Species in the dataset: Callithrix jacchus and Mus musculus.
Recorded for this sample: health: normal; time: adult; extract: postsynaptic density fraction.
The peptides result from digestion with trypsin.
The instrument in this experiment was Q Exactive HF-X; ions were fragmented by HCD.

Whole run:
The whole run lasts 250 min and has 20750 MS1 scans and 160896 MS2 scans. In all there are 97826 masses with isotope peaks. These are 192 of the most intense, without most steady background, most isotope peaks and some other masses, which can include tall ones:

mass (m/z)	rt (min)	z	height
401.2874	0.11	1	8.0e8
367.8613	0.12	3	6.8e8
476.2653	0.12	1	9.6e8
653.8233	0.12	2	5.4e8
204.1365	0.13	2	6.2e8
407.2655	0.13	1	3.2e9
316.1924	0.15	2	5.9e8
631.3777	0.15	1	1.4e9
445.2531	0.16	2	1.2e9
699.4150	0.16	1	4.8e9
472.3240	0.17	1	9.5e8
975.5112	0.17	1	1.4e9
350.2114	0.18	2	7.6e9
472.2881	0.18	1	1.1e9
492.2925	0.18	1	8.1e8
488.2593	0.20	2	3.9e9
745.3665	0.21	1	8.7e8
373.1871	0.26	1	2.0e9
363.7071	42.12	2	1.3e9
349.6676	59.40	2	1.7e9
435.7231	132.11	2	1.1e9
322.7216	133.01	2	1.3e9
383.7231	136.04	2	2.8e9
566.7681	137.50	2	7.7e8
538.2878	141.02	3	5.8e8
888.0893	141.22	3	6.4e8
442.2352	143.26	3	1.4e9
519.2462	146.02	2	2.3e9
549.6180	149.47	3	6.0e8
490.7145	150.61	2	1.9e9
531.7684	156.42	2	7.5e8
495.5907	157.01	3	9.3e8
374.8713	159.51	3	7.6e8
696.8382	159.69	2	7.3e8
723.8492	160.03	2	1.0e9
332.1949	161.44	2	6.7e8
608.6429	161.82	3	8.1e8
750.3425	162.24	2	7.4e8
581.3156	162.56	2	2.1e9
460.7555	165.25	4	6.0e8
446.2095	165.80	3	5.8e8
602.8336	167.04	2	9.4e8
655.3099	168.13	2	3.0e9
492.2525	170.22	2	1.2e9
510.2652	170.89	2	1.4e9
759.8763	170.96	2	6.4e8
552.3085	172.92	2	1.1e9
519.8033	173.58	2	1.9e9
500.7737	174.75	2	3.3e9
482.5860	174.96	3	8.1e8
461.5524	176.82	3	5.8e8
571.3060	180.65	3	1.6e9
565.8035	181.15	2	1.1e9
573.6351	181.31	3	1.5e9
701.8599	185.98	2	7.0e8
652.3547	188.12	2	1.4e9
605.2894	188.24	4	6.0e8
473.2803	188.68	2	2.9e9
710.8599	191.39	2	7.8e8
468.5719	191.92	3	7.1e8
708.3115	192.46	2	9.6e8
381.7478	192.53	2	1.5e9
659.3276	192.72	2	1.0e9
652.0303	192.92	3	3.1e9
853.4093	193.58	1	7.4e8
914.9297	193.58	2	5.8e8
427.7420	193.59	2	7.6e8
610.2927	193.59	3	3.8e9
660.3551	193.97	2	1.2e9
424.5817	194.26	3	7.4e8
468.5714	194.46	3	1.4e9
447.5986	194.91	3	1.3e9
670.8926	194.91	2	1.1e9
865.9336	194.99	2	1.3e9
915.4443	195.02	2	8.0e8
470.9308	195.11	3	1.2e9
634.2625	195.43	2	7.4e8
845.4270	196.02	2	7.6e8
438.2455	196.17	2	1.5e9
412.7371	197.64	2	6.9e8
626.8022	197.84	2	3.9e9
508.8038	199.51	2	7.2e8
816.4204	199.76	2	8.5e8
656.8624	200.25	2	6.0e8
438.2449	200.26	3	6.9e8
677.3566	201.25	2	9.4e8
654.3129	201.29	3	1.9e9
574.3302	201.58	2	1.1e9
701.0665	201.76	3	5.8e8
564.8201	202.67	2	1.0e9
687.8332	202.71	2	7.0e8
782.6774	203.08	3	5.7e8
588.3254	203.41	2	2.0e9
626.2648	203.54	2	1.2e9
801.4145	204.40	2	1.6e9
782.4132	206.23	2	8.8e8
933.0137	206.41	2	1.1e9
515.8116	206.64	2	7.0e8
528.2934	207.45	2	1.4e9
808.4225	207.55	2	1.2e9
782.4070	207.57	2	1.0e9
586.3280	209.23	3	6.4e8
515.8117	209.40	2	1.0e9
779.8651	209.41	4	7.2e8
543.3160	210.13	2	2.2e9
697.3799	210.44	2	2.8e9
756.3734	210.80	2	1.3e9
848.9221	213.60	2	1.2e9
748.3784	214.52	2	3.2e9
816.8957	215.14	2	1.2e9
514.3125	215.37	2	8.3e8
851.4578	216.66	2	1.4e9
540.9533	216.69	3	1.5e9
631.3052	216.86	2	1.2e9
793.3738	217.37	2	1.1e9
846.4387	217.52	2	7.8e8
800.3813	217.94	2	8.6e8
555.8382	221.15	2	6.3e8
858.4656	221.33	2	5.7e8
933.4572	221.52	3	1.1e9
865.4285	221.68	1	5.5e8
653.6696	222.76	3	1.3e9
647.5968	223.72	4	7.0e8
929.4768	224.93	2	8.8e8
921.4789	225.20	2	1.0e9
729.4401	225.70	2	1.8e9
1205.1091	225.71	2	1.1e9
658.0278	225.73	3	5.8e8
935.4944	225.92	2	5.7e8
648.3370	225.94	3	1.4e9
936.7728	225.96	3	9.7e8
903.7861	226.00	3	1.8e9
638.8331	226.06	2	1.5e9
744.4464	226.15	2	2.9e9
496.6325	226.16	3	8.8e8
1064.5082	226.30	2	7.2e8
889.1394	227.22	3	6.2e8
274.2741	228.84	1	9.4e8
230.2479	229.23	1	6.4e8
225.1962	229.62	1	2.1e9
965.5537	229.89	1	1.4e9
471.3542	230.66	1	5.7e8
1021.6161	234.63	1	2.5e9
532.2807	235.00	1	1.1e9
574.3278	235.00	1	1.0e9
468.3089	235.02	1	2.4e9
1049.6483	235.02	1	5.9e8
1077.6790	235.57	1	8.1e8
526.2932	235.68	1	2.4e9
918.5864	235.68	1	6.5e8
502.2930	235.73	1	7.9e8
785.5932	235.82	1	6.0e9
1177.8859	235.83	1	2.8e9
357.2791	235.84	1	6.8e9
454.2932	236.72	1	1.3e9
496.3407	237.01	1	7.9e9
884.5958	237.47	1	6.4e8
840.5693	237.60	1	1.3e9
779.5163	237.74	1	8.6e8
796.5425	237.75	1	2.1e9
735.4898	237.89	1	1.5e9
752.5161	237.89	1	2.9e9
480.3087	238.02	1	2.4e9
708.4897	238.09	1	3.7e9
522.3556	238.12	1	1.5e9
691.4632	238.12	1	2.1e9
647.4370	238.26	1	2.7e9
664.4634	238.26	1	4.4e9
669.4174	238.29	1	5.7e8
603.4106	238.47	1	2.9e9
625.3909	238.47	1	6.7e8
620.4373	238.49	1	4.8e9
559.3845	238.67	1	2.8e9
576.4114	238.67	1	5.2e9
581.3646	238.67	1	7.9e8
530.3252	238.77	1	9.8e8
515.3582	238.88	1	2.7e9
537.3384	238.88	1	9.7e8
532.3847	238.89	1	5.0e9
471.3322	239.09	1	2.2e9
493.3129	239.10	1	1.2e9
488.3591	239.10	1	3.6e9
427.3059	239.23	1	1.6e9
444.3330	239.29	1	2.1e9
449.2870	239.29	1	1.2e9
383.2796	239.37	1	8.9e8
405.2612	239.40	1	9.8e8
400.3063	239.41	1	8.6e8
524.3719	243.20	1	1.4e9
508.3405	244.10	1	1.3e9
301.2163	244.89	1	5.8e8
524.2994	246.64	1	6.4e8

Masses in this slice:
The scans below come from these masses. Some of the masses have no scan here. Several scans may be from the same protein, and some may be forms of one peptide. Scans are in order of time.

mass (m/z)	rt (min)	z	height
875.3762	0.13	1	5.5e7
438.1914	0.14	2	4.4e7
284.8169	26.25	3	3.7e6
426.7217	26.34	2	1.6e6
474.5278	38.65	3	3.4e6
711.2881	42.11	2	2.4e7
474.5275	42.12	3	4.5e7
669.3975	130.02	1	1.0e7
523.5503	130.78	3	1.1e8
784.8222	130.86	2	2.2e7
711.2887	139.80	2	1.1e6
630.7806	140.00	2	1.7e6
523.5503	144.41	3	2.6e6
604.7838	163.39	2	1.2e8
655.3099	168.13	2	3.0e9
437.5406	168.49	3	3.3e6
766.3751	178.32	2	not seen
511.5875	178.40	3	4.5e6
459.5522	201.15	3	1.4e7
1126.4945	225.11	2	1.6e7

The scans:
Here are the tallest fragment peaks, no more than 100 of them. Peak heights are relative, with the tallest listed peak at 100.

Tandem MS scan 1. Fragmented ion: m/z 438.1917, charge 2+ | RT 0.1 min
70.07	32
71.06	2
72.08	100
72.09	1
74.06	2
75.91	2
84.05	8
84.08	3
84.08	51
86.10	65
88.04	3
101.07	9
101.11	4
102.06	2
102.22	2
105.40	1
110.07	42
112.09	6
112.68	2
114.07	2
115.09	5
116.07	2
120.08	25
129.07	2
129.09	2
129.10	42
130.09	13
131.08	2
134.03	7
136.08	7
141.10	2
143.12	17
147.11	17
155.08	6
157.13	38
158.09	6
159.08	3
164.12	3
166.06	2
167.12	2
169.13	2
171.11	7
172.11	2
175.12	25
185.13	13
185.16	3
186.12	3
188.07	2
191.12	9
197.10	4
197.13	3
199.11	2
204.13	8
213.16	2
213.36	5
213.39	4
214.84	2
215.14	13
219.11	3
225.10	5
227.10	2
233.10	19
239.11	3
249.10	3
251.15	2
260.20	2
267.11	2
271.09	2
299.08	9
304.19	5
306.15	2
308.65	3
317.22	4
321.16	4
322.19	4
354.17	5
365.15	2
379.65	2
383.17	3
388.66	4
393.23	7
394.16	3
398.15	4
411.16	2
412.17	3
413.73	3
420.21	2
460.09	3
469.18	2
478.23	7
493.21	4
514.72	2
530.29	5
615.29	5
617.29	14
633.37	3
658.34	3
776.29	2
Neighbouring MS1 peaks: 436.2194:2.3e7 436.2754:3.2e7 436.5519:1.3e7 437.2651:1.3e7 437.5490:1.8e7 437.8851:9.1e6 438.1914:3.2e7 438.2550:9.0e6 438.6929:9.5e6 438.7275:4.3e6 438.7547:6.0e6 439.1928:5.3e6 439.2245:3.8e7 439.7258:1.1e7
Peak labels: [(147.11, "y1+ +K"), (204.13, "y2+ +G"), (317.22, "y3+ +L"), (478.23, "y4+ +C[Carboxymethyl]"), (615.29, "y5+ +H"), (388.66, "y6++ +C[Carboxymethyl]"), (398.15, "b3+ +VC[Carboxymethyl]H"), (129.10, "y1-H2O+"), (130.09, "y1-NH3+"), (186.12, "y2-H2O+"), (233.10, "a2+"), (412.17, "internal HC[Carboxymethyl]L"), (460.09, "internal C[Carboxymethyl]HC[Carboxymethyl]"), (469.18, "internal HC[Carboxymethyl]LG"), (72.08, "imm. V"), (84.08, "imm. K-NH3"), (86.10, "imm. L/I"), (101.11, "imm. K"), (110.07, "imm. H")]
Best candidate: VC[Carboxymethyl]HC[Carboxymethyl]LGK [very high, 99%]
Protein: Myelin proteolipid protein (PLP1, F7F5H2)

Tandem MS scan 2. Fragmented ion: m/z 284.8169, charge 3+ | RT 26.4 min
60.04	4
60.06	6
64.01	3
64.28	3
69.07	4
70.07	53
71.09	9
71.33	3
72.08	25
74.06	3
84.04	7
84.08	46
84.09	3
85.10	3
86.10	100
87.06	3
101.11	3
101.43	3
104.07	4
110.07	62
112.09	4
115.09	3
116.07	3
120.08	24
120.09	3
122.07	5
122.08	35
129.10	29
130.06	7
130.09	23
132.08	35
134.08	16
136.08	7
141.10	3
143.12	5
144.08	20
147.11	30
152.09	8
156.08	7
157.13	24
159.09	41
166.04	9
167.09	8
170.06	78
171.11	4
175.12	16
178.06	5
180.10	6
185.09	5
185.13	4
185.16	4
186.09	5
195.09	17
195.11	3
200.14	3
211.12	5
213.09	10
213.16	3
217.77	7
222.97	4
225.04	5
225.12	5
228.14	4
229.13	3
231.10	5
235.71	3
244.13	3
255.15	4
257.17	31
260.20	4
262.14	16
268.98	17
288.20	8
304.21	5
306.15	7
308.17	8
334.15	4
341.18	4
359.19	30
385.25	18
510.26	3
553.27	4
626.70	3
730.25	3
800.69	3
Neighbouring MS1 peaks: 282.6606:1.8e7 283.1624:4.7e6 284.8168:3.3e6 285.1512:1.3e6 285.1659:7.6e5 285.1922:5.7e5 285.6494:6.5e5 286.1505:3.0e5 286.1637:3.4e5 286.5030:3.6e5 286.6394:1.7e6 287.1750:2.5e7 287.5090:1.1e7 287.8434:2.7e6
Peak labels: [(147.11, "y1+ +K"), (74.06, "y1++"), (262.14, "y2+ +D"), (359.19, "y3+ +P"), (180.10, "y3++"), (553.27, "y5+ +GH"), (129.10, "y1-H2O+"), (130.09, "y1-NH3+"), (244.13, "y2-H2O+"), (341.18, "y3-H2O+"), (308.17, "internal LGH"), (70.07, "imm. P"), (84.08, "imm. K-NH3"), (86.10, "imm. L/I"), (101.11, "imm. K"), (110.07, "imm. H"), (159.09, "imm. W")]
Best candidate: WLGHPDK [moderate, 80%]
Protein: Myelin proteolipid protein (PLP1, F7F5H2), if the peptide is right

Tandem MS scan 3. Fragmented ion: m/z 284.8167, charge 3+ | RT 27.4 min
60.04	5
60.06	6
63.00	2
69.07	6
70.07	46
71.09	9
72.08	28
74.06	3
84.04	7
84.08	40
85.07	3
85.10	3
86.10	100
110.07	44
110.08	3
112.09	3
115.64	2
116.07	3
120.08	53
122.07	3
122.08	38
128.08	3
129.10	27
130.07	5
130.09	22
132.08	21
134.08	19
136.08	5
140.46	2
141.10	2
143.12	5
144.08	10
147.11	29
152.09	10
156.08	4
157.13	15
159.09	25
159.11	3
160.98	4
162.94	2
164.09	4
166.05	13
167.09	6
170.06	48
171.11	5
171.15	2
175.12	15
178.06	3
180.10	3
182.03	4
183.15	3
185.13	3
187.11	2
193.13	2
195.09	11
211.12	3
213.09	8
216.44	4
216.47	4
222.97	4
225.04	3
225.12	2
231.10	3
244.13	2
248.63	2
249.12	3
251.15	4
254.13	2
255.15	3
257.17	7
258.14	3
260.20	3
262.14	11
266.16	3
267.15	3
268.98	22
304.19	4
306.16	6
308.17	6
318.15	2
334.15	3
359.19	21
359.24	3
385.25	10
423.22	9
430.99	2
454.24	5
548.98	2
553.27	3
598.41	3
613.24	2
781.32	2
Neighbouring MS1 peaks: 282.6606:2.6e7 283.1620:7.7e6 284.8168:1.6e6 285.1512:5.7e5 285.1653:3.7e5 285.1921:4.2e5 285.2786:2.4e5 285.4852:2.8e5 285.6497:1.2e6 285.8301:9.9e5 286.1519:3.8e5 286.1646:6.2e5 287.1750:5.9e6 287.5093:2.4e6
Peak labels: [(147.11, "y1+ +K"), (74.06, "y1++"), (262.14, "y2+ +D"), (359.19, "y3+ +P"), (180.10, "y3++"), (248.63, "y4++ +H"), (553.27, "y5+ +G"), (129.10, "y1-H2O+"), (130.09, "y1-NH3+"), (244.13, "y2-H2O+"), (308.17, "internal LGH"), (70.07, "imm. P"), (84.08, "imm. K-NH3"), (86.10, "imm. L/I"), (110.07, "imm. H"), (159.09, "imm. W")]
Best candidate: WLGHPDK [very high, 98%]
Protein: Myelin proteolipid protein (PLP1, F7F5H2)

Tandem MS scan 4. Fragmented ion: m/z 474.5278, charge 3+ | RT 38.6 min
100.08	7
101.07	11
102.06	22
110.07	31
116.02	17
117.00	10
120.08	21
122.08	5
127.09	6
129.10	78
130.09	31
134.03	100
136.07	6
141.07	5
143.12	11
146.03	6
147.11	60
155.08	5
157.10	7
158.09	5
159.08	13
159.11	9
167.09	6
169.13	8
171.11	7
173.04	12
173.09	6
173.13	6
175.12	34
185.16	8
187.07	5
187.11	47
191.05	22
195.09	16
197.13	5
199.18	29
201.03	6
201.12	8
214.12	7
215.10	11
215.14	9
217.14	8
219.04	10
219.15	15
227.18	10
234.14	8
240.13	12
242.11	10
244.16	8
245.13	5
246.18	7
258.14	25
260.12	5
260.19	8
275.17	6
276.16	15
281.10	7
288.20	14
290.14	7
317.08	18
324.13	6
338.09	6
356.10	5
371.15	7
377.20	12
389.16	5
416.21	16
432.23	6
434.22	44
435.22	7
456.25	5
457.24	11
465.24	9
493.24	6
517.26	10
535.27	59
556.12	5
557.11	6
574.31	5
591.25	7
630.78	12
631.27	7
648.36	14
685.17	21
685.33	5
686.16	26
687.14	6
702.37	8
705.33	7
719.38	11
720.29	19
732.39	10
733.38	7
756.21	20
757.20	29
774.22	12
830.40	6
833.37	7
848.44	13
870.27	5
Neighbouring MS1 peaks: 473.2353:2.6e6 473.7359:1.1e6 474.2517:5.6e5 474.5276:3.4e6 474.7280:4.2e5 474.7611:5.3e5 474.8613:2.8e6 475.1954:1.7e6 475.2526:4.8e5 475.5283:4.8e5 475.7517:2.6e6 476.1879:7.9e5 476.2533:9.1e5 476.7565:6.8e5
Peak labels: [(147.11, "y1+ +K"), (276.16, "y2+ +E"), (377.20, "y3+ +T"), (434.22, "y4+ +G"), (535.27, "y5+ +T"), (648.36, "y6+ +L"), (848.44, "y8+ +EA"), (493.24, "y9++ +H"), (630.78, "y12++ +GC[Carboxymethyl]G"), (219.04, "b2+ +C[Carboxymethyl]G"), (774.22, "b7+"), (129.10, "y1-H2O+"), (130.09, "y1-NH3+"), (258.14, "y2-H2O+"), (416.21, "y4-H2O+"), (517.26, "y5-H2O+"), (702.37, "y7-NH3+"), (201.03, "b2-H2O+"), (685.17, "b6-H2O+"), (756.21, "b7-H2O+"), (134.03, "a1+"), (191.05, "a2+"), (141.07, "internal TG-H2O"), (159.08, "internal TG"), (167.09, "internal GH-CO"), (195.09, "internal GH"), (197.13, "internal LT-H2O"), (215.14, "internal LT"), (242.11, "internal TGT-H2O"), (260.12, "internal TGT"), (102.06, "imm. E"), (110.07, "imm. H")]
Best candidate: C[Carboxymethyl]GC[Carboxymethyl]GHEALTGTEK [very high, 99%]
Protein: Myelin proteolipid protein (PLP1, F7F5H2)

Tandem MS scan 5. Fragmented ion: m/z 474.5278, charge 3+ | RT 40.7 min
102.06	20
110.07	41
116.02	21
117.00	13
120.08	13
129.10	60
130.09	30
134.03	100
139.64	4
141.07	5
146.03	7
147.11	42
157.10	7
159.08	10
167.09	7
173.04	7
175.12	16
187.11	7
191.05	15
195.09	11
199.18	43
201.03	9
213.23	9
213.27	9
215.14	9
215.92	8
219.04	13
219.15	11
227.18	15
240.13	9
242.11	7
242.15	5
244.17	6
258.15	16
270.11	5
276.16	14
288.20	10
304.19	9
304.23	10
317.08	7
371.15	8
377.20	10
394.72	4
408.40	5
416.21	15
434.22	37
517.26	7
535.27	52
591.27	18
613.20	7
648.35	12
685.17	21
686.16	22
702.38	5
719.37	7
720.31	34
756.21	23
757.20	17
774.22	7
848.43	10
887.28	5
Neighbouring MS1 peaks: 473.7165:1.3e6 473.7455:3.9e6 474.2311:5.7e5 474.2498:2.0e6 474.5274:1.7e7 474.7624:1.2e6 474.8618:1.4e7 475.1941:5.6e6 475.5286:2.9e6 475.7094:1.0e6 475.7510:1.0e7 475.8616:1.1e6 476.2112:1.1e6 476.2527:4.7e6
Same precursor as scan 4, but 2 min later. The peaks in common include scan 4's b7+, y1+, y2+, y3+, y4+, y5+, y6+ and y8+.
Peak labels: [(147.11, "y1+ +K"), (276.16, "y2+ +E"), (377.20, "y3+ +T"), (434.22, "y4+ +G"), (535.27, "y5+ +T"), (648.35, "y6+ +L"), (848.43, "y8+ +EA"), (219.04, "b2+ +C[Carboxymethyl]G"), (774.22, "b7+"), (129.10, "y1-H2O+"), (130.09, "y1-NH3+"), (258.15, "y2-H2O+"), (416.21, "y4-H2O+"), (517.26, "y5-H2O+"), (201.03, "b2-H2O+"), (685.17, "b6-H2O+"), (756.21, "b7-H2O+"), (134.03, "a1+"), (191.05, "a2+"), (141.07, "internal TG-H2O"), (159.08, "internal TG"), (167.09, "internal GH-CO"), (195.09, "internal GH"), (215.14, "internal LT"), (102.06, "imm. E"), (110.07, "imm. H")]
Best candidate: C[Carboxymethyl]GC[Carboxymethyl]GHEALTGTEK [very high, 99%]
Protein: Myelin proteolipid protein (PLP1, F7F5H2)

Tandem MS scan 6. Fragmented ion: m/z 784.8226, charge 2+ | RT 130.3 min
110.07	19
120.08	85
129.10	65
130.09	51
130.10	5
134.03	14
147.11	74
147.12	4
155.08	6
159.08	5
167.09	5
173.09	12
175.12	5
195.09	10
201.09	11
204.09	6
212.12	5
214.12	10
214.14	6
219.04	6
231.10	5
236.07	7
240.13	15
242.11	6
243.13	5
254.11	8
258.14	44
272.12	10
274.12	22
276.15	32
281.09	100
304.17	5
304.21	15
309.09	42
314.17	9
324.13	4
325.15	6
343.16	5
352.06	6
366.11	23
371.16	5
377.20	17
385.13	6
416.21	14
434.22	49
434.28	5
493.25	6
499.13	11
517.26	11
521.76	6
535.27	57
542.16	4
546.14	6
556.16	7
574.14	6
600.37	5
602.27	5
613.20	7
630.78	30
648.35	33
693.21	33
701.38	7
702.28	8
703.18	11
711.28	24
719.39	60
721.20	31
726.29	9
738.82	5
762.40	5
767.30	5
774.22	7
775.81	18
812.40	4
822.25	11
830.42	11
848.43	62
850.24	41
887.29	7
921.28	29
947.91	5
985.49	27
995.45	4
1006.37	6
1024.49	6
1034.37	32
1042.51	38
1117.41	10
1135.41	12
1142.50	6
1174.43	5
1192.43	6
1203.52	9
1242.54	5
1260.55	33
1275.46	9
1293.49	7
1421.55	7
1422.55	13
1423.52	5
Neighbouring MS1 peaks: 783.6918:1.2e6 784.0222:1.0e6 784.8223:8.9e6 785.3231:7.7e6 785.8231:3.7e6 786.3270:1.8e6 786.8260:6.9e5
Against scan 4, this peptide measures about 147.07 Da heavier. Shared peaks include scan 4's y2+, y3+, y4+, y5+, y6+, y8+, y9++ and y12++. Moved by the same mass: scan 4's b2+ to 366.11 (b3+ here), b7+ to 921.28 (b8+ here).
Peak labels: [(147.11, "y1+ +K"), (276.15, "y2+ +E"), (377.20, "y3+ +T"), (434.22, "y4+ +G"), (535.27, "y5+ +T"), (648.35, "y6+ +L"), (719.39, "y7+ +A"), (848.43, "y8+ +E"), (985.49, "y9+ +H"), (493.25, "y9++"), (1042.51, "y10+ +G"), (521.76, "y10++"), (1203.52, "y11+ +C[Carboxymethyl]"), (602.27, "y11++"), (1260.55, "y12+ +G"), (630.78, "y12++"), (1421.55, "y13+ +C[Carboxymethyl]"), (711.28, "y13++"), (309.09, "b2+ +FC[Carboxymethyl]"), (366.11, "b3+ +G"), (721.20, "b6+ +C[Carboxymethyl]GH"), (850.24, "b7+ +E"), (921.28, "b8+ +A"), (1034.37, "b9+ +L"), (1135.41, "b10+ +T"), (1192.43, "b11+ +G"), (1293.49, "b12+ +T"), (129.10, "y1-H2O+"), (130.09, "y1-NH3+"), (258.14, "y2-H2O+"), (416.21, "y4-H2O+"), (517.26, "y5-H2O+"), (701.38, "y7-H2O+"), (830.42, "y8-H2O+"), (1242.54, "y12-H2O+"), (702.28, "y13-H2O++"), (1117.41, "b10-H2O+"), (1174.43, "b11-H2O+"), (281.09, "a2+"), (693.21, "a6+"), (822.25, "a7+"), (1006.37, "a9+"), (775.81, "precursor-H2O++"), (159.08, "internal TG"), (167.09, "internal GH-CO"), (173.09, "internal EA-CO"), (195.09, "internal GH"), (201.09, "internal EA"), (219.04, "internal C[Carboxymethyl]G"), (231.10, "internal TE"), (314.17, "internal EAL"), (324.13, "internal GHE"), (110.07, "imm. H"), (120.08, "imm. F")]
Best candidate: FC[Carboxymethyl]GC[Carboxymethyl]GHEALTGTEK [very high, 99%]
Protein: Myelin proteolipid protein (PLP1, F7F5H2)

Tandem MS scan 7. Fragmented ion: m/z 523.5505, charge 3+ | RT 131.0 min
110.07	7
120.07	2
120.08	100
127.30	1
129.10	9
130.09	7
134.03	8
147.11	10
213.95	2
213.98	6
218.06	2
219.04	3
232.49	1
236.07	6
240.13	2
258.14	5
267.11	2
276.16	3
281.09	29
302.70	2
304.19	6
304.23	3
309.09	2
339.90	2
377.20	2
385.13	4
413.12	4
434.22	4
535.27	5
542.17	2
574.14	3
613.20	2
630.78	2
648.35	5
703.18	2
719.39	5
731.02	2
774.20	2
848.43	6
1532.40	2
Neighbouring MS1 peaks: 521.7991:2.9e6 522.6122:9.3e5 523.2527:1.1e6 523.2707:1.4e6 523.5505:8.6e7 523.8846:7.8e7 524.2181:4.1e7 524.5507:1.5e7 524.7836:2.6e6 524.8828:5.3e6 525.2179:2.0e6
Same neutral mass as scan 6, at another charge. Shared peaks include that scan's y2+, y3+, y4+, y5+, y6+, y7+, y8+ and y12++.
Peak labels: [(147.11, "y1+ +K"), (276.16, "y2+ +E"), (377.20, "y3+ +T"), (434.22, "y4+ +G"), (535.27, "y5+ +T"), (648.35, "y6+ +L"), (719.39, "y7+ +A"), (848.43, "y8+ +E"), (630.78, "y12++"), (309.09, "b2+ +FC[Carboxymethyl]"), (129.10, "y1-H2O+"), (130.09, "y1-NH3+"), (258.14, "y2-H2O+"), (281.09, "a2+"), (219.04, "internal C[Carboxymethyl]G"), (267.11, "internal HE"), (413.12, "internal GC[Carboxymethyl]GH"), (110.07, "imm. H"), (120.08, "imm. F")]
Best candidate: FC[Carboxymethyl]GC[Carboxymethyl]GHEALTGTEK [very high, 99%]
Protein: Myelin proteolipid protein (PLP1, F7F5H2)

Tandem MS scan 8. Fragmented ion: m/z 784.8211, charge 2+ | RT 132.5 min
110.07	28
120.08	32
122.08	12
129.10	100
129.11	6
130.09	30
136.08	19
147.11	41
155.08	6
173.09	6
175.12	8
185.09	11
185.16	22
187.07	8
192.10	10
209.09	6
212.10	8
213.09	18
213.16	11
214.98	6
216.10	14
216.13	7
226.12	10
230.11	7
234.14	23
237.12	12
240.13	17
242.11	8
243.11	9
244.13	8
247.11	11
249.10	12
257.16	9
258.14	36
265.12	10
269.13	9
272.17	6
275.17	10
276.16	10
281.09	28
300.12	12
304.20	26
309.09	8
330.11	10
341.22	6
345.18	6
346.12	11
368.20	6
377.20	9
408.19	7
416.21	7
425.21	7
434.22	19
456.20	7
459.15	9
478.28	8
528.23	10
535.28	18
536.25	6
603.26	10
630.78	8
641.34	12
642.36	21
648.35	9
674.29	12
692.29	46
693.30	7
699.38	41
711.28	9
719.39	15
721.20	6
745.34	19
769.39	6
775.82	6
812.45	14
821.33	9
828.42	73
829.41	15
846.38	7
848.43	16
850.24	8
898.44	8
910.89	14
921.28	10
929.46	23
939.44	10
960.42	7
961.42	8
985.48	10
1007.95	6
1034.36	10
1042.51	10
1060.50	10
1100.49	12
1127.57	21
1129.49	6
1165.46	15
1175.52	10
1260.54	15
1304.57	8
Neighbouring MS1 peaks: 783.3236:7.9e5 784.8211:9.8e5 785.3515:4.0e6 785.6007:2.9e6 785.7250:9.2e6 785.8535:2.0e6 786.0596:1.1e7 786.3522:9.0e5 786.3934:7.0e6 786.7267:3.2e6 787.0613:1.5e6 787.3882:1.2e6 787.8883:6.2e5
The same neutral mass as scan 7, at another charge. Shared peaks include that scan's y2+, y3+, y4+, y5+, y6+, y7+, y8+ and y12++.
Peak labels: [(147.11, "y1+ +K"), (276.16, "y2+ +E"), (377.20, "y3+ +T"), (434.22, "y4+ +G"), (535.28, "y5+ +T"), (648.35, "y6+ +L"), (719.39, "y7+ +A"), (848.43, "y8+ +E"), (985.48, "y9+ +H"), (1042.51, "y10+ +G"), (1260.54, "y12+ +GC[Carboxymethyl]"), (630.78, "y12++"), (711.28, "y13++ +C[Carboxymethyl]"), (309.09, "b2+ +FC[Carboxymethyl]"), (721.20, "b6+"), (850.24, "b7+ +E"), (921.28, "b8+ +A"), (1034.36, "b9+ +L"), (129.10, "y1-H2O+"), (130.09, "y1-NH3+"), (258.14, "y2-H2O+"), (416.21, "y4-H2O+"), (281.09, "a2+"), (775.82, "precursor-H2O++"), (110.07, "imm. H"), (120.08, "imm. F")]
Best candidate: FC[Carboxymethyl]GC[Carboxymethyl]GHEALTGTEK [very high, 99%]
Protein: Myelin proteolipid protein (PLP1, F7F5H2)

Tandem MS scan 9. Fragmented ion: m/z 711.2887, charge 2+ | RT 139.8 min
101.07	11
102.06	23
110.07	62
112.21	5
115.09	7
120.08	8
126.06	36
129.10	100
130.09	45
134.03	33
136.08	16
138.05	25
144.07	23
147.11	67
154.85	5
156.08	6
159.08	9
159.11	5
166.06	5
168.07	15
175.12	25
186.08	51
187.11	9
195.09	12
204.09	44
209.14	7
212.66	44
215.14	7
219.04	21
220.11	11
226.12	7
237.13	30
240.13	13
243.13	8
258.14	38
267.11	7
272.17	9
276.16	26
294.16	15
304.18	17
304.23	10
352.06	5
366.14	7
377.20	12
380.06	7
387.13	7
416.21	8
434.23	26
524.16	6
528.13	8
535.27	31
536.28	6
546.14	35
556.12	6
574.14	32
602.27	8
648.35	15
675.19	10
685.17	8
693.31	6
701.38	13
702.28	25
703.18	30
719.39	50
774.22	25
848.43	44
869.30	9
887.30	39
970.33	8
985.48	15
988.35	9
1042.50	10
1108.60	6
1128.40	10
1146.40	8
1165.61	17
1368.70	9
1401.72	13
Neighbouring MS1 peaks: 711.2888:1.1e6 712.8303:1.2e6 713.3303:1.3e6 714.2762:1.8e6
The same neutral mass as scan 4, at another charge, but 101 min later. The peaks in common include scan 4's b7+, y1+, y2+, y3+, y4+, y5+, y6+ and y8+.
Peak labels: [(147.11, "y1+ +K"), (276.16, "y2+ +E"), (377.20, "y3+ +T"), (434.23, "y4+ +G"), (535.27, "y5+ +T"), (648.35, "y6+ +L"), (719.39, "y7+ +A"), (848.43, "y8+ +E"), (985.48, "y9+ +H"), (1042.50, "y10+ +G"), (602.27, "y11++ +C[Carboxymethyl]"), (219.04, "b2+ +C[Carboxymethyl]G"), (380.06, "b3+ +C[Carboxymethyl]"), (574.14, "b5+ +GH"), (703.18, "b6+ +E"), (774.22, "b7+ +A"), (887.30, "b8+ +L"), (988.35, "b9+ +T"), (1146.40, "b11+ +GT"), (129.10, "y1-H2O+"), (130.09, "y1-NH3+"), (258.14, "y2-H2O+"), (416.21, "y4-H2O+"), (701.38, "y7-H2O+"), (556.12, "b5-H2O+"), (685.17, "b6-H2O+"), (869.30, "b8-H2O+"), (970.33, "b9-H2O+"), (1128.40, "b11-H2O+"), (134.03, "a1+"), (352.06, "a3+"), (546.14, "a5+"), (675.19, "a6+"), (702.28, "precursor-H2O++"), (159.08, "internal TG"), (195.09, "internal GH"), (215.14, "internal LT"), (267.11, "internal HE"), (102.06, "imm. E"), (110.07, "imm. H")]
Best candidate: C[Carboxymethyl]GC[Carboxymethyl]GHEALTGTEK [very high, 99%]
Protein: Myelin proteolipid protein (PLP1, F7F5H2)

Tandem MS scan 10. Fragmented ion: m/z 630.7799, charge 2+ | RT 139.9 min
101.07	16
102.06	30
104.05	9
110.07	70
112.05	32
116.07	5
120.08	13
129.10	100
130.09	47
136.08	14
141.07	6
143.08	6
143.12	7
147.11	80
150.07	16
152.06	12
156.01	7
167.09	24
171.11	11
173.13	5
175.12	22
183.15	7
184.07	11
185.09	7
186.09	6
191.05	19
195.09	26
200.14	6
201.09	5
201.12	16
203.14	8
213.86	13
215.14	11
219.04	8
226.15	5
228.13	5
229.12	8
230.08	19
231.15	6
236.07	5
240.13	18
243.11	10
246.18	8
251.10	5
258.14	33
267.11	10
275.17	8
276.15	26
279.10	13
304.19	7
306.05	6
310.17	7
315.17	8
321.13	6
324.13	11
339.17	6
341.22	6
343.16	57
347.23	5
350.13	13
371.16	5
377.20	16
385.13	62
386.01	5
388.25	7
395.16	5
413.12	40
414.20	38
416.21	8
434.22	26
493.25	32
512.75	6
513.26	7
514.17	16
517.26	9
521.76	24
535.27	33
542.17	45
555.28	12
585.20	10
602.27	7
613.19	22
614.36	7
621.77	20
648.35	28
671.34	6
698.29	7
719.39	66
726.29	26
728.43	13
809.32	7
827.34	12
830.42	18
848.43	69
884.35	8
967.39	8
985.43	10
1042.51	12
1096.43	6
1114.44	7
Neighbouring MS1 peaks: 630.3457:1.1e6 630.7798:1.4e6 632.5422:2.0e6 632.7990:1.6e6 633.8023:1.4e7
Relative to scan 4, this peptide measures about 161.02 Da lighter. The peaks in common include scan 4's y1+, y2+, y3+, y4+, y5+, y6+, y8+ and y9++.
Peak labels: [(147.11, "y1+ +K"), (276.15, "y2+ +E"), (377.20, "y3+ +T"), (434.22, "y4+ +G"), (535.27, "y5+ +T"), (648.35, "y6+ +L"), (719.39, "y7+ +A"), (848.43, "y8+ +E"), (493.25, "y9++ +H"), (1042.51, "y10+ +G"), (521.76, "y10++"), (602.27, "y11++ +C[Carboxymethyl]"), (219.04, "b2+ +GC[Carboxymethyl]"), (413.12, "b4+ +GH"), (542.17, "b5+ +E"), (726.29, "b7+ +AL"), (827.34, "b8+ +T"), (884.35, "b9+ +G"), (1114.44, "b11+ +TE"), (129.10, "y1-H2O+"), (130.09, "y1-NH3+"), (258.14, "y2-H2O+"), (416.21, "y4-H2O+"), (517.26, "y5-H2O+"), (830.42, "y8-H2O+"), (512.75, "y10-H2O++"), (809.32, "b8-H2O+"), (967.39, "b10-H2O+"), (1096.43, "b11-H2O+"), (191.05, "a2+"), (385.13, "a4+"), (514.17, "a5+"), (698.29, "a7+"), (621.77, "precursor-H2O++"), (167.09, "internal GH-CO"), (195.09, "internal GH"), (201.09, "internal EA"), (215.14, "internal LT"), (267.11, "internal HE"), (324.13, "internal GHE"), (395.16, "internal GHEA"), (102.06, "imm. E"), (110.07, "imm. H")]
Best candidate: GC[Carboxymethyl]GHEALTGTEK [very high, 99%]
Protein: Myelin proteolipid protein (PLP1, F7F5H2)

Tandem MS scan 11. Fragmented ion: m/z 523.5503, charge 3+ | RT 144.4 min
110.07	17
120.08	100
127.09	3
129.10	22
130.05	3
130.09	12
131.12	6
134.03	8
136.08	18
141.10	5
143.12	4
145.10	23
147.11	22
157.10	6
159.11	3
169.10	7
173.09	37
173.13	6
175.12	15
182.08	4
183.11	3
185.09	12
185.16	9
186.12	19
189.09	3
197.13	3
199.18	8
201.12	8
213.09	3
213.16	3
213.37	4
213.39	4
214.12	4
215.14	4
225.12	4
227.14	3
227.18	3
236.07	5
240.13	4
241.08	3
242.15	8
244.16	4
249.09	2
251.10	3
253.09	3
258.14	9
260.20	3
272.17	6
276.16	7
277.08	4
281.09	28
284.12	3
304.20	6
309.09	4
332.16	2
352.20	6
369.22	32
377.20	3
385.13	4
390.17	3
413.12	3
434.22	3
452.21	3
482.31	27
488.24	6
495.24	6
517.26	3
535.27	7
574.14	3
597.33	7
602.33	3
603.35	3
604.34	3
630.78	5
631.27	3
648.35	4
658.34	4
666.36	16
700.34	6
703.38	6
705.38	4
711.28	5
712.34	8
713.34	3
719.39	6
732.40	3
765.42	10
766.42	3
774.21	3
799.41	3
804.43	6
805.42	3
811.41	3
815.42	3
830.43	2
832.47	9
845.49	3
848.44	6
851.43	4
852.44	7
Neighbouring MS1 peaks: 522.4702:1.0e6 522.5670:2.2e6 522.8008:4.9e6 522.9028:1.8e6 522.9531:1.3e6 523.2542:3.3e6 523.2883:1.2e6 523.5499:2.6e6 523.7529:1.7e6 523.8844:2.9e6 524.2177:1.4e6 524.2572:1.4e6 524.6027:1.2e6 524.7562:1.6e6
The same precursor as scan 7, but 13 min later. Shared peaks include scan 7's y2+, y3+, y4+, y5+, y6+, y7+, y8+ and y12++.
Peak labels: [(147.11, "y1+ +K"), (276.16, "y2+ +E"), (377.20, "y3+ +T"), (434.22, "y4+ +G"), (535.27, "y5+ +T"), (648.35, "y6+ +L"), (719.39, "y7+ +A"), (848.44, "y8+ +E"), (630.78, "y12++"), (711.28, "y13++ +C[Carboxymethyl]"), (309.09, "b2+ +FC[Carboxymethyl]"), (129.10, "y1-H2O+"), (130.09, "y1-NH3+"), (258.14, "y2-H2O+"), (517.26, "y5-H2O+"), (830.43, "y8-H2O+"), (281.09, "a2+"), (413.12, "internal GC[Carboxymethyl]GH"), (110.07, "imm. H"), (120.08, "imm. F")]
Best candidate: FC[Carboxymethyl]GC[Carboxymethyl]GHEALTGTEK [very high, 99%]
Protein: Myelin proteolipid protein (PLP1, F7F5H2)

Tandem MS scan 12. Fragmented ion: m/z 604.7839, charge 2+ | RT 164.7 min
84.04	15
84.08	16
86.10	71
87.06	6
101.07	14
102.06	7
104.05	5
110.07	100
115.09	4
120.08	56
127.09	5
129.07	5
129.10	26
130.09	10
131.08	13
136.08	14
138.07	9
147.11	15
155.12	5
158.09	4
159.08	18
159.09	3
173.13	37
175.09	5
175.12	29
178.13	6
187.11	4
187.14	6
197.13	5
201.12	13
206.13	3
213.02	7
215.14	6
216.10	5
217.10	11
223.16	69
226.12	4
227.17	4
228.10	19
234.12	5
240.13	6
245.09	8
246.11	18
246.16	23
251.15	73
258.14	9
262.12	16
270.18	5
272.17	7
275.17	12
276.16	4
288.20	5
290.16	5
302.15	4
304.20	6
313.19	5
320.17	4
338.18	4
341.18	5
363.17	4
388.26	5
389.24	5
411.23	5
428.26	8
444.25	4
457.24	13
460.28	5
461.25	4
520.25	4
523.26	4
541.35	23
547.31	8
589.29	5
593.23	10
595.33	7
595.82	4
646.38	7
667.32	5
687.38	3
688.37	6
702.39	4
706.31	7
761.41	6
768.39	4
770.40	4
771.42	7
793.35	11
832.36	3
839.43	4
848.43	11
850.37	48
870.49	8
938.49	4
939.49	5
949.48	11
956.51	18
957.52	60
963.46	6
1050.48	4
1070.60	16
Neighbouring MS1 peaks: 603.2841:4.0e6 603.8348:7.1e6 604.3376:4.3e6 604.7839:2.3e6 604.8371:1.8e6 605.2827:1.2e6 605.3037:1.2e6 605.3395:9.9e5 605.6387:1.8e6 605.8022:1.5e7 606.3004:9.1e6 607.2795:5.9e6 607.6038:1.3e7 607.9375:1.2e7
Peak labels: [(175.12, "y1+ +R"), (246.16, "y2+ +A"), (593.23, "y5+ +C[Carboxymethyl]AD"), (706.31, "y6+ +L"), (793.35, "y7+ +S"), (850.37, "y8+ +G"), (963.46, "y9+ +I"), (1050.48, "y10+ +S"), (159.08, "b2+ +SA"), (246.11, "b3+ +S"), (158.09, "y1-NH3+"), (832.36, "y8-H2O+"), (228.10, "b3-H2O+"), (341.18, "b4-H2O+"), (131.08, "a2+"), (240.13, "internal SIG-H2O"), (258.14, "internal SIG"), (86.10, "imm. L/I")]
Best candidate: SASIGSLC[Carboxymethyl]ADAR [very high, 99%]
Protein: Myelin proteolipid protein (PLP1, F7F5H2)

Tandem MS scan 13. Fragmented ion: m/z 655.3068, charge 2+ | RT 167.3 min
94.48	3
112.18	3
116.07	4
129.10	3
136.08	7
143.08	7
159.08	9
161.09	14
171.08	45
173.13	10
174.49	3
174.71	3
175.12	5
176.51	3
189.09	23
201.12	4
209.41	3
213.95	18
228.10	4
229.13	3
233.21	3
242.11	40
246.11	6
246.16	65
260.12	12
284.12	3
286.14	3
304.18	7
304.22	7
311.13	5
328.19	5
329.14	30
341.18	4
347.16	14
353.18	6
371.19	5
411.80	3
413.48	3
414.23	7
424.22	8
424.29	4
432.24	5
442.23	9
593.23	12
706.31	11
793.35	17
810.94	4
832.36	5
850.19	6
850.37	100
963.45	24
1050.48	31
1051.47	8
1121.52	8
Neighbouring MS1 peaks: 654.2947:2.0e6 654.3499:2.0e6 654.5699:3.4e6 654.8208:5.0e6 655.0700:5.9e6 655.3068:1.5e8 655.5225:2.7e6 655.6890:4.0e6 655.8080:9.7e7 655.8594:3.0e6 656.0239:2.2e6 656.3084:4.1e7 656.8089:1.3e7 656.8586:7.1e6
Relative to scan 12, this peptide measures about 101.05 Da heavier. Recurring here: scan 12's y1+, y2+, y5+, y6+, y7+, y8+, y9+ and y10+. Moved by the same mass: that scan's b2+ to 260.12 (b3+ here), b3+ to 347.16 (b4+ here).
Peak labels: [(175.12, "y1+ +R"), (246.16, "y2+ +A"), (593.23, "y5+ +C[Carboxymethyl]AD"), (706.31, "y6+ +L"), (793.35, "y7+ +S"), (850.37, "y8+ +G"), (963.45, "y9+ +I"), (1050.48, "y10+ +S"), (1121.52, "y11+ +A"), (189.09, "b2+ +TS"), (260.12, "b3+ +A"), (347.16, "b4+ +S"), (229.13, "y2-NH3+"), (832.36, "y8-H2O+"), (171.08, "b2-H2O+"), (242.11, "b3-H2O+"), (329.14, "b4-H2O+"), (442.23, "b5-H2O+"), (161.09, "a2+"), (159.08, "internal SA"), (173.13, "internal SI-CO"), (201.12, "internal SI"), (228.10, "internal SAS-H2O"), (246.11, "internal SAS")]
Best candidate: TSASIGSLC[Carboxymethyl]ADAR [very high, 99%]
Protein: Myelin proteolipid protein (PLP1, F7F5H2)

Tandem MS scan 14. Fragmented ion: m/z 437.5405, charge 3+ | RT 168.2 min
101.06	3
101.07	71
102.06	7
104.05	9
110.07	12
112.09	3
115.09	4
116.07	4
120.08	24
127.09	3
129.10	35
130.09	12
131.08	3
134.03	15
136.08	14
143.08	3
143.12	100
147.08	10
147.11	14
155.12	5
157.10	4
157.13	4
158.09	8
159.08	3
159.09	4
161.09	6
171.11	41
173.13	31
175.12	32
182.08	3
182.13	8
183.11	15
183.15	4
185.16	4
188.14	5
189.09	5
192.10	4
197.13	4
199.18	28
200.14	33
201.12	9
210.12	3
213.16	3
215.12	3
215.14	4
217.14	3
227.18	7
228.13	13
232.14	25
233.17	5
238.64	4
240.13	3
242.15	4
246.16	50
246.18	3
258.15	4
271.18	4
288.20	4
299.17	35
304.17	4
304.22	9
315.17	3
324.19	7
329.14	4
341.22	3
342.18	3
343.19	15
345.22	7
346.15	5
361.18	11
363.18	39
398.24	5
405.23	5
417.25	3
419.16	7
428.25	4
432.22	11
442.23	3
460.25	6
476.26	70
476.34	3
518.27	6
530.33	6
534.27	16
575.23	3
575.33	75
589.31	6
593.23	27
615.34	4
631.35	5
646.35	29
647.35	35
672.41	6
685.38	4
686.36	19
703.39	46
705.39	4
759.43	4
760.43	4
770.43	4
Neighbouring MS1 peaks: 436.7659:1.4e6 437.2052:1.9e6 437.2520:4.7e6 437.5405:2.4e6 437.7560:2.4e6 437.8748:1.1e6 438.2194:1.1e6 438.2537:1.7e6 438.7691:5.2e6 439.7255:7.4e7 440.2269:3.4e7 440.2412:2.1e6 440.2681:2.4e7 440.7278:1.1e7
Peak labels: [(175.12, "y1+ +R"), (246.16, "y2+ +A"), (361.18, "y3+ +D"), (432.22, "y4+ +A"), (593.23, "y5+ +C[Carboxymethyl]"), (189.09, "b2+ +TS"), (158.09, "y1-NH3+"), (575.23, "y5-H2O+"), (329.14, "b4-H2O+"), (442.23, "b5-H2O+"), (161.09, "a2+"), (112.09, "imm. R-NH3")]
Best candidate: TSASIGSLC[Carboxymethyl]ADAR as its M+1 isotope [high, 85%]
Protein: Myelin proteolipid protein (PLP1, F7F5H2)

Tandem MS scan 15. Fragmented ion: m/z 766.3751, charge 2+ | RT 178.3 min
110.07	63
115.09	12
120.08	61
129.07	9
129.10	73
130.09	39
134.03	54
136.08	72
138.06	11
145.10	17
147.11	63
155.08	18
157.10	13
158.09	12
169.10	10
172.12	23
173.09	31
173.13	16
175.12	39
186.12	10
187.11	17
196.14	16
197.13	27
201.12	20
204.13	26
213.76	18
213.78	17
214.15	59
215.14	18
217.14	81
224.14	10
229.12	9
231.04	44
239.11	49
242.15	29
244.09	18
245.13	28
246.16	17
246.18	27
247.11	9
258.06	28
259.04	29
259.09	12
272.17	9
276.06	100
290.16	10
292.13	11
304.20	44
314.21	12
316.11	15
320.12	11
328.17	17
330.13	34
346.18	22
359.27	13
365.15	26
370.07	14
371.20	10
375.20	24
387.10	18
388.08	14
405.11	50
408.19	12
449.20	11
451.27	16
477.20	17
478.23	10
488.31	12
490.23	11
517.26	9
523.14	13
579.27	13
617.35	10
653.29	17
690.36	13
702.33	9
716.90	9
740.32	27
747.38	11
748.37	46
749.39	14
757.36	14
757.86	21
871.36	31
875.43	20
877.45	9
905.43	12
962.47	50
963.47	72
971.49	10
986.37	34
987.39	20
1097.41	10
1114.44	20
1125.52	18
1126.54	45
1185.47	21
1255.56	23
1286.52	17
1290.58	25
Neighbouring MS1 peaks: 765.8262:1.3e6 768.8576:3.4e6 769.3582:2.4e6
Peak labels: [(147.11, "y1+ +K"), (204.13, "y2+ +G"), (365.15, "y3+ +C[Carboxymethyl]"), (478.23, "y4+ +I"), (579.27, "y5+ +T"), (971.49, "y8+ +YKT"), (1290.58, "y11+ +FGD"), (702.33, "y12++ +I"), (242.15, "b2+ +QI"), (129.10, "y1-H2O+"), (130.09, "y1-NH3+"), (186.12, "y2-H2O+"), (187.11, "y2-NH3+"), (1125.52, "y10-H2O+"), (224.14, "b2-H2O+"), (371.20, "b3-H2O+"), (214.15, "a2+"), (757.36, "precursor-H2O++"), (757.86, "precursor-NH3++"), (320.12, "internal FGD"), (477.20, "internal TTIC[Carboxymethyl]"), (120.08, "imm. F"), (136.08, "imm. Y")]
Best candidate: QIFGDYKTTIC[Carboxymethyl]GK [very high, 99%]
Protein: Myelin proteolipid protein (PLP1, F7F5H2)

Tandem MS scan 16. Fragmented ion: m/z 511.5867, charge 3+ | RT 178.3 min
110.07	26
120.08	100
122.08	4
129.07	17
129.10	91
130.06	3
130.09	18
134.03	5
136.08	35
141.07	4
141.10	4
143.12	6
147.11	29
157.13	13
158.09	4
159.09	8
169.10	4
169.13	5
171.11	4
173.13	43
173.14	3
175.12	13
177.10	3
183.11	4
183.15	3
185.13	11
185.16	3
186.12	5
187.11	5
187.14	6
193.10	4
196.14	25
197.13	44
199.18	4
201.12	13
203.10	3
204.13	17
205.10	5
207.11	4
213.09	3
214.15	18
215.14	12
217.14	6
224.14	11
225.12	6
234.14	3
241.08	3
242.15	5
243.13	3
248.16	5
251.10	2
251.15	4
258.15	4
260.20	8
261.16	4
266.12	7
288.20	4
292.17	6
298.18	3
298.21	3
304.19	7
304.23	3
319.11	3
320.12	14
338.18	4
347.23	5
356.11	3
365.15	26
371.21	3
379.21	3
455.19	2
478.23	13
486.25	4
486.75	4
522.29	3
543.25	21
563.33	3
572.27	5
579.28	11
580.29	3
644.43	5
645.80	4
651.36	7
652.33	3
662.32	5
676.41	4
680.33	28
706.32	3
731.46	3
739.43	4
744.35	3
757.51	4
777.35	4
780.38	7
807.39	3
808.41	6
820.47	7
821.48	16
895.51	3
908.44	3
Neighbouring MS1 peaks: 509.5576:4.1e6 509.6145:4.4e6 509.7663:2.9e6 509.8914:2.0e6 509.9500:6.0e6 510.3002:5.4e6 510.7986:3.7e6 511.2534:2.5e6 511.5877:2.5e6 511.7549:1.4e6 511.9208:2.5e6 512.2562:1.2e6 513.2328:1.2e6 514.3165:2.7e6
Peak labels: [(147.11, "y1+ +K"), (204.13, "y2+ +G"), (365.15, "y3+ +C[Carboxymethyl]"), (478.23, "y4+ +I"), (579.28, "y5+ +T"), (680.33, "y6+ +T"), (486.25, "y8++ +YK"), (572.27, "y10++ +GD"), (645.80, "y11++ +F"), (242.15, "b2+ +QI"), (129.10, "y1-H2O+"), (130.09, "y1-NH3+"), (186.12, "y2-H2O+"), (187.11, "y2-NH3+"), (662.32, "y6-H2O+"), (224.14, "b2-H2O+"), (225.12, "b2-NH3+"), (371.21, "b3-H2O+"), (543.25, "b5-H2O+"), (706.32, "b6-H2O+"), (214.15, "a2+"), (320.12, "internal FGD"), (120.08, "imm. F"), (136.08, "imm. Y"), (486.75, "y8++ isotope")]
Best candidate: QIFGDYKTTIC[Carboxymethyl]GK as its M+1 isotope [very high, 99%]
Protein: Myelin proteolipid protein (PLP1, F7F5H2)

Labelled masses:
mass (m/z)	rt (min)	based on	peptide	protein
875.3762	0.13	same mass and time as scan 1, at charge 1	VC[Carboxymethyl]HC[Carboxymethyl]LGK	PLP1
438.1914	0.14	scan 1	VC[Carboxymethyl]HC[Carboxymethyl]LGK	PLP1
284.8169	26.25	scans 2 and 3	WLGHPDK	PLP1
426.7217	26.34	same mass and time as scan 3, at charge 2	WLGHPDK	PLP1
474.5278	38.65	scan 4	C[Carboxymethyl]GC[Carboxymethyl]GHEALTGTEK	PLP1
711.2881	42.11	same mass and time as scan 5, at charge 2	C[Carboxymethyl]GC[Carboxymethyl]GHEALTGTEK	PLP1
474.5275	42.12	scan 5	C[Carboxymethyl]GC[Carboxymethyl]GHEALTGTEK	PLP1
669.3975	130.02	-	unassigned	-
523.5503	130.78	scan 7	FC[Carboxymethyl]GC[Carboxymethyl]GHEALTGTEK	PLP1
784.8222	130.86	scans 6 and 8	FC[Carboxymethyl]GC[Carboxymethyl]GHEALTGTEK	PLP1
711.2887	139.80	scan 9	C[Carboxymethyl]GC[Carboxymethyl]GHEALTGTEK	PLP1
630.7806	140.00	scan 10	GC[Carboxymethyl]GHEALTGTEK	PLP1
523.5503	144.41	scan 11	FC[Carboxymethyl]GC[Carboxymethyl]GHEALTGTEK	PLP1
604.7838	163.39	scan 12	SASIGSLC[Carboxymethyl]ADAR	PLP1
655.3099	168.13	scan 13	TSASIGSLC[Carboxymethyl]ADAR	PLP1
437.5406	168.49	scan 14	TSASIGSLC[Carboxymethyl]ADAR as its M+1 isotope	PLP1
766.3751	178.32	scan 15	QIFGDYKTTIC[Carboxymethyl]GK	PLP1
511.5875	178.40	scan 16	QIFGDYKTTIC[Carboxymethyl]GK as its M+1 isotope	PLP1
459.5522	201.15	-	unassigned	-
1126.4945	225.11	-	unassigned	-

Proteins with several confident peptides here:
- Scans 1, 3, 4, 5, 6, 7, 8, 9, 10, 11, 12, 13, 14, 15 and 16: 8 peptides of Myelin proteolipid protein (PLP1, F7F5H2). These scans cover residues 32-45, 99-111, 138-151 and 193-205 of its 277 residues. Scan 2 may belong here too.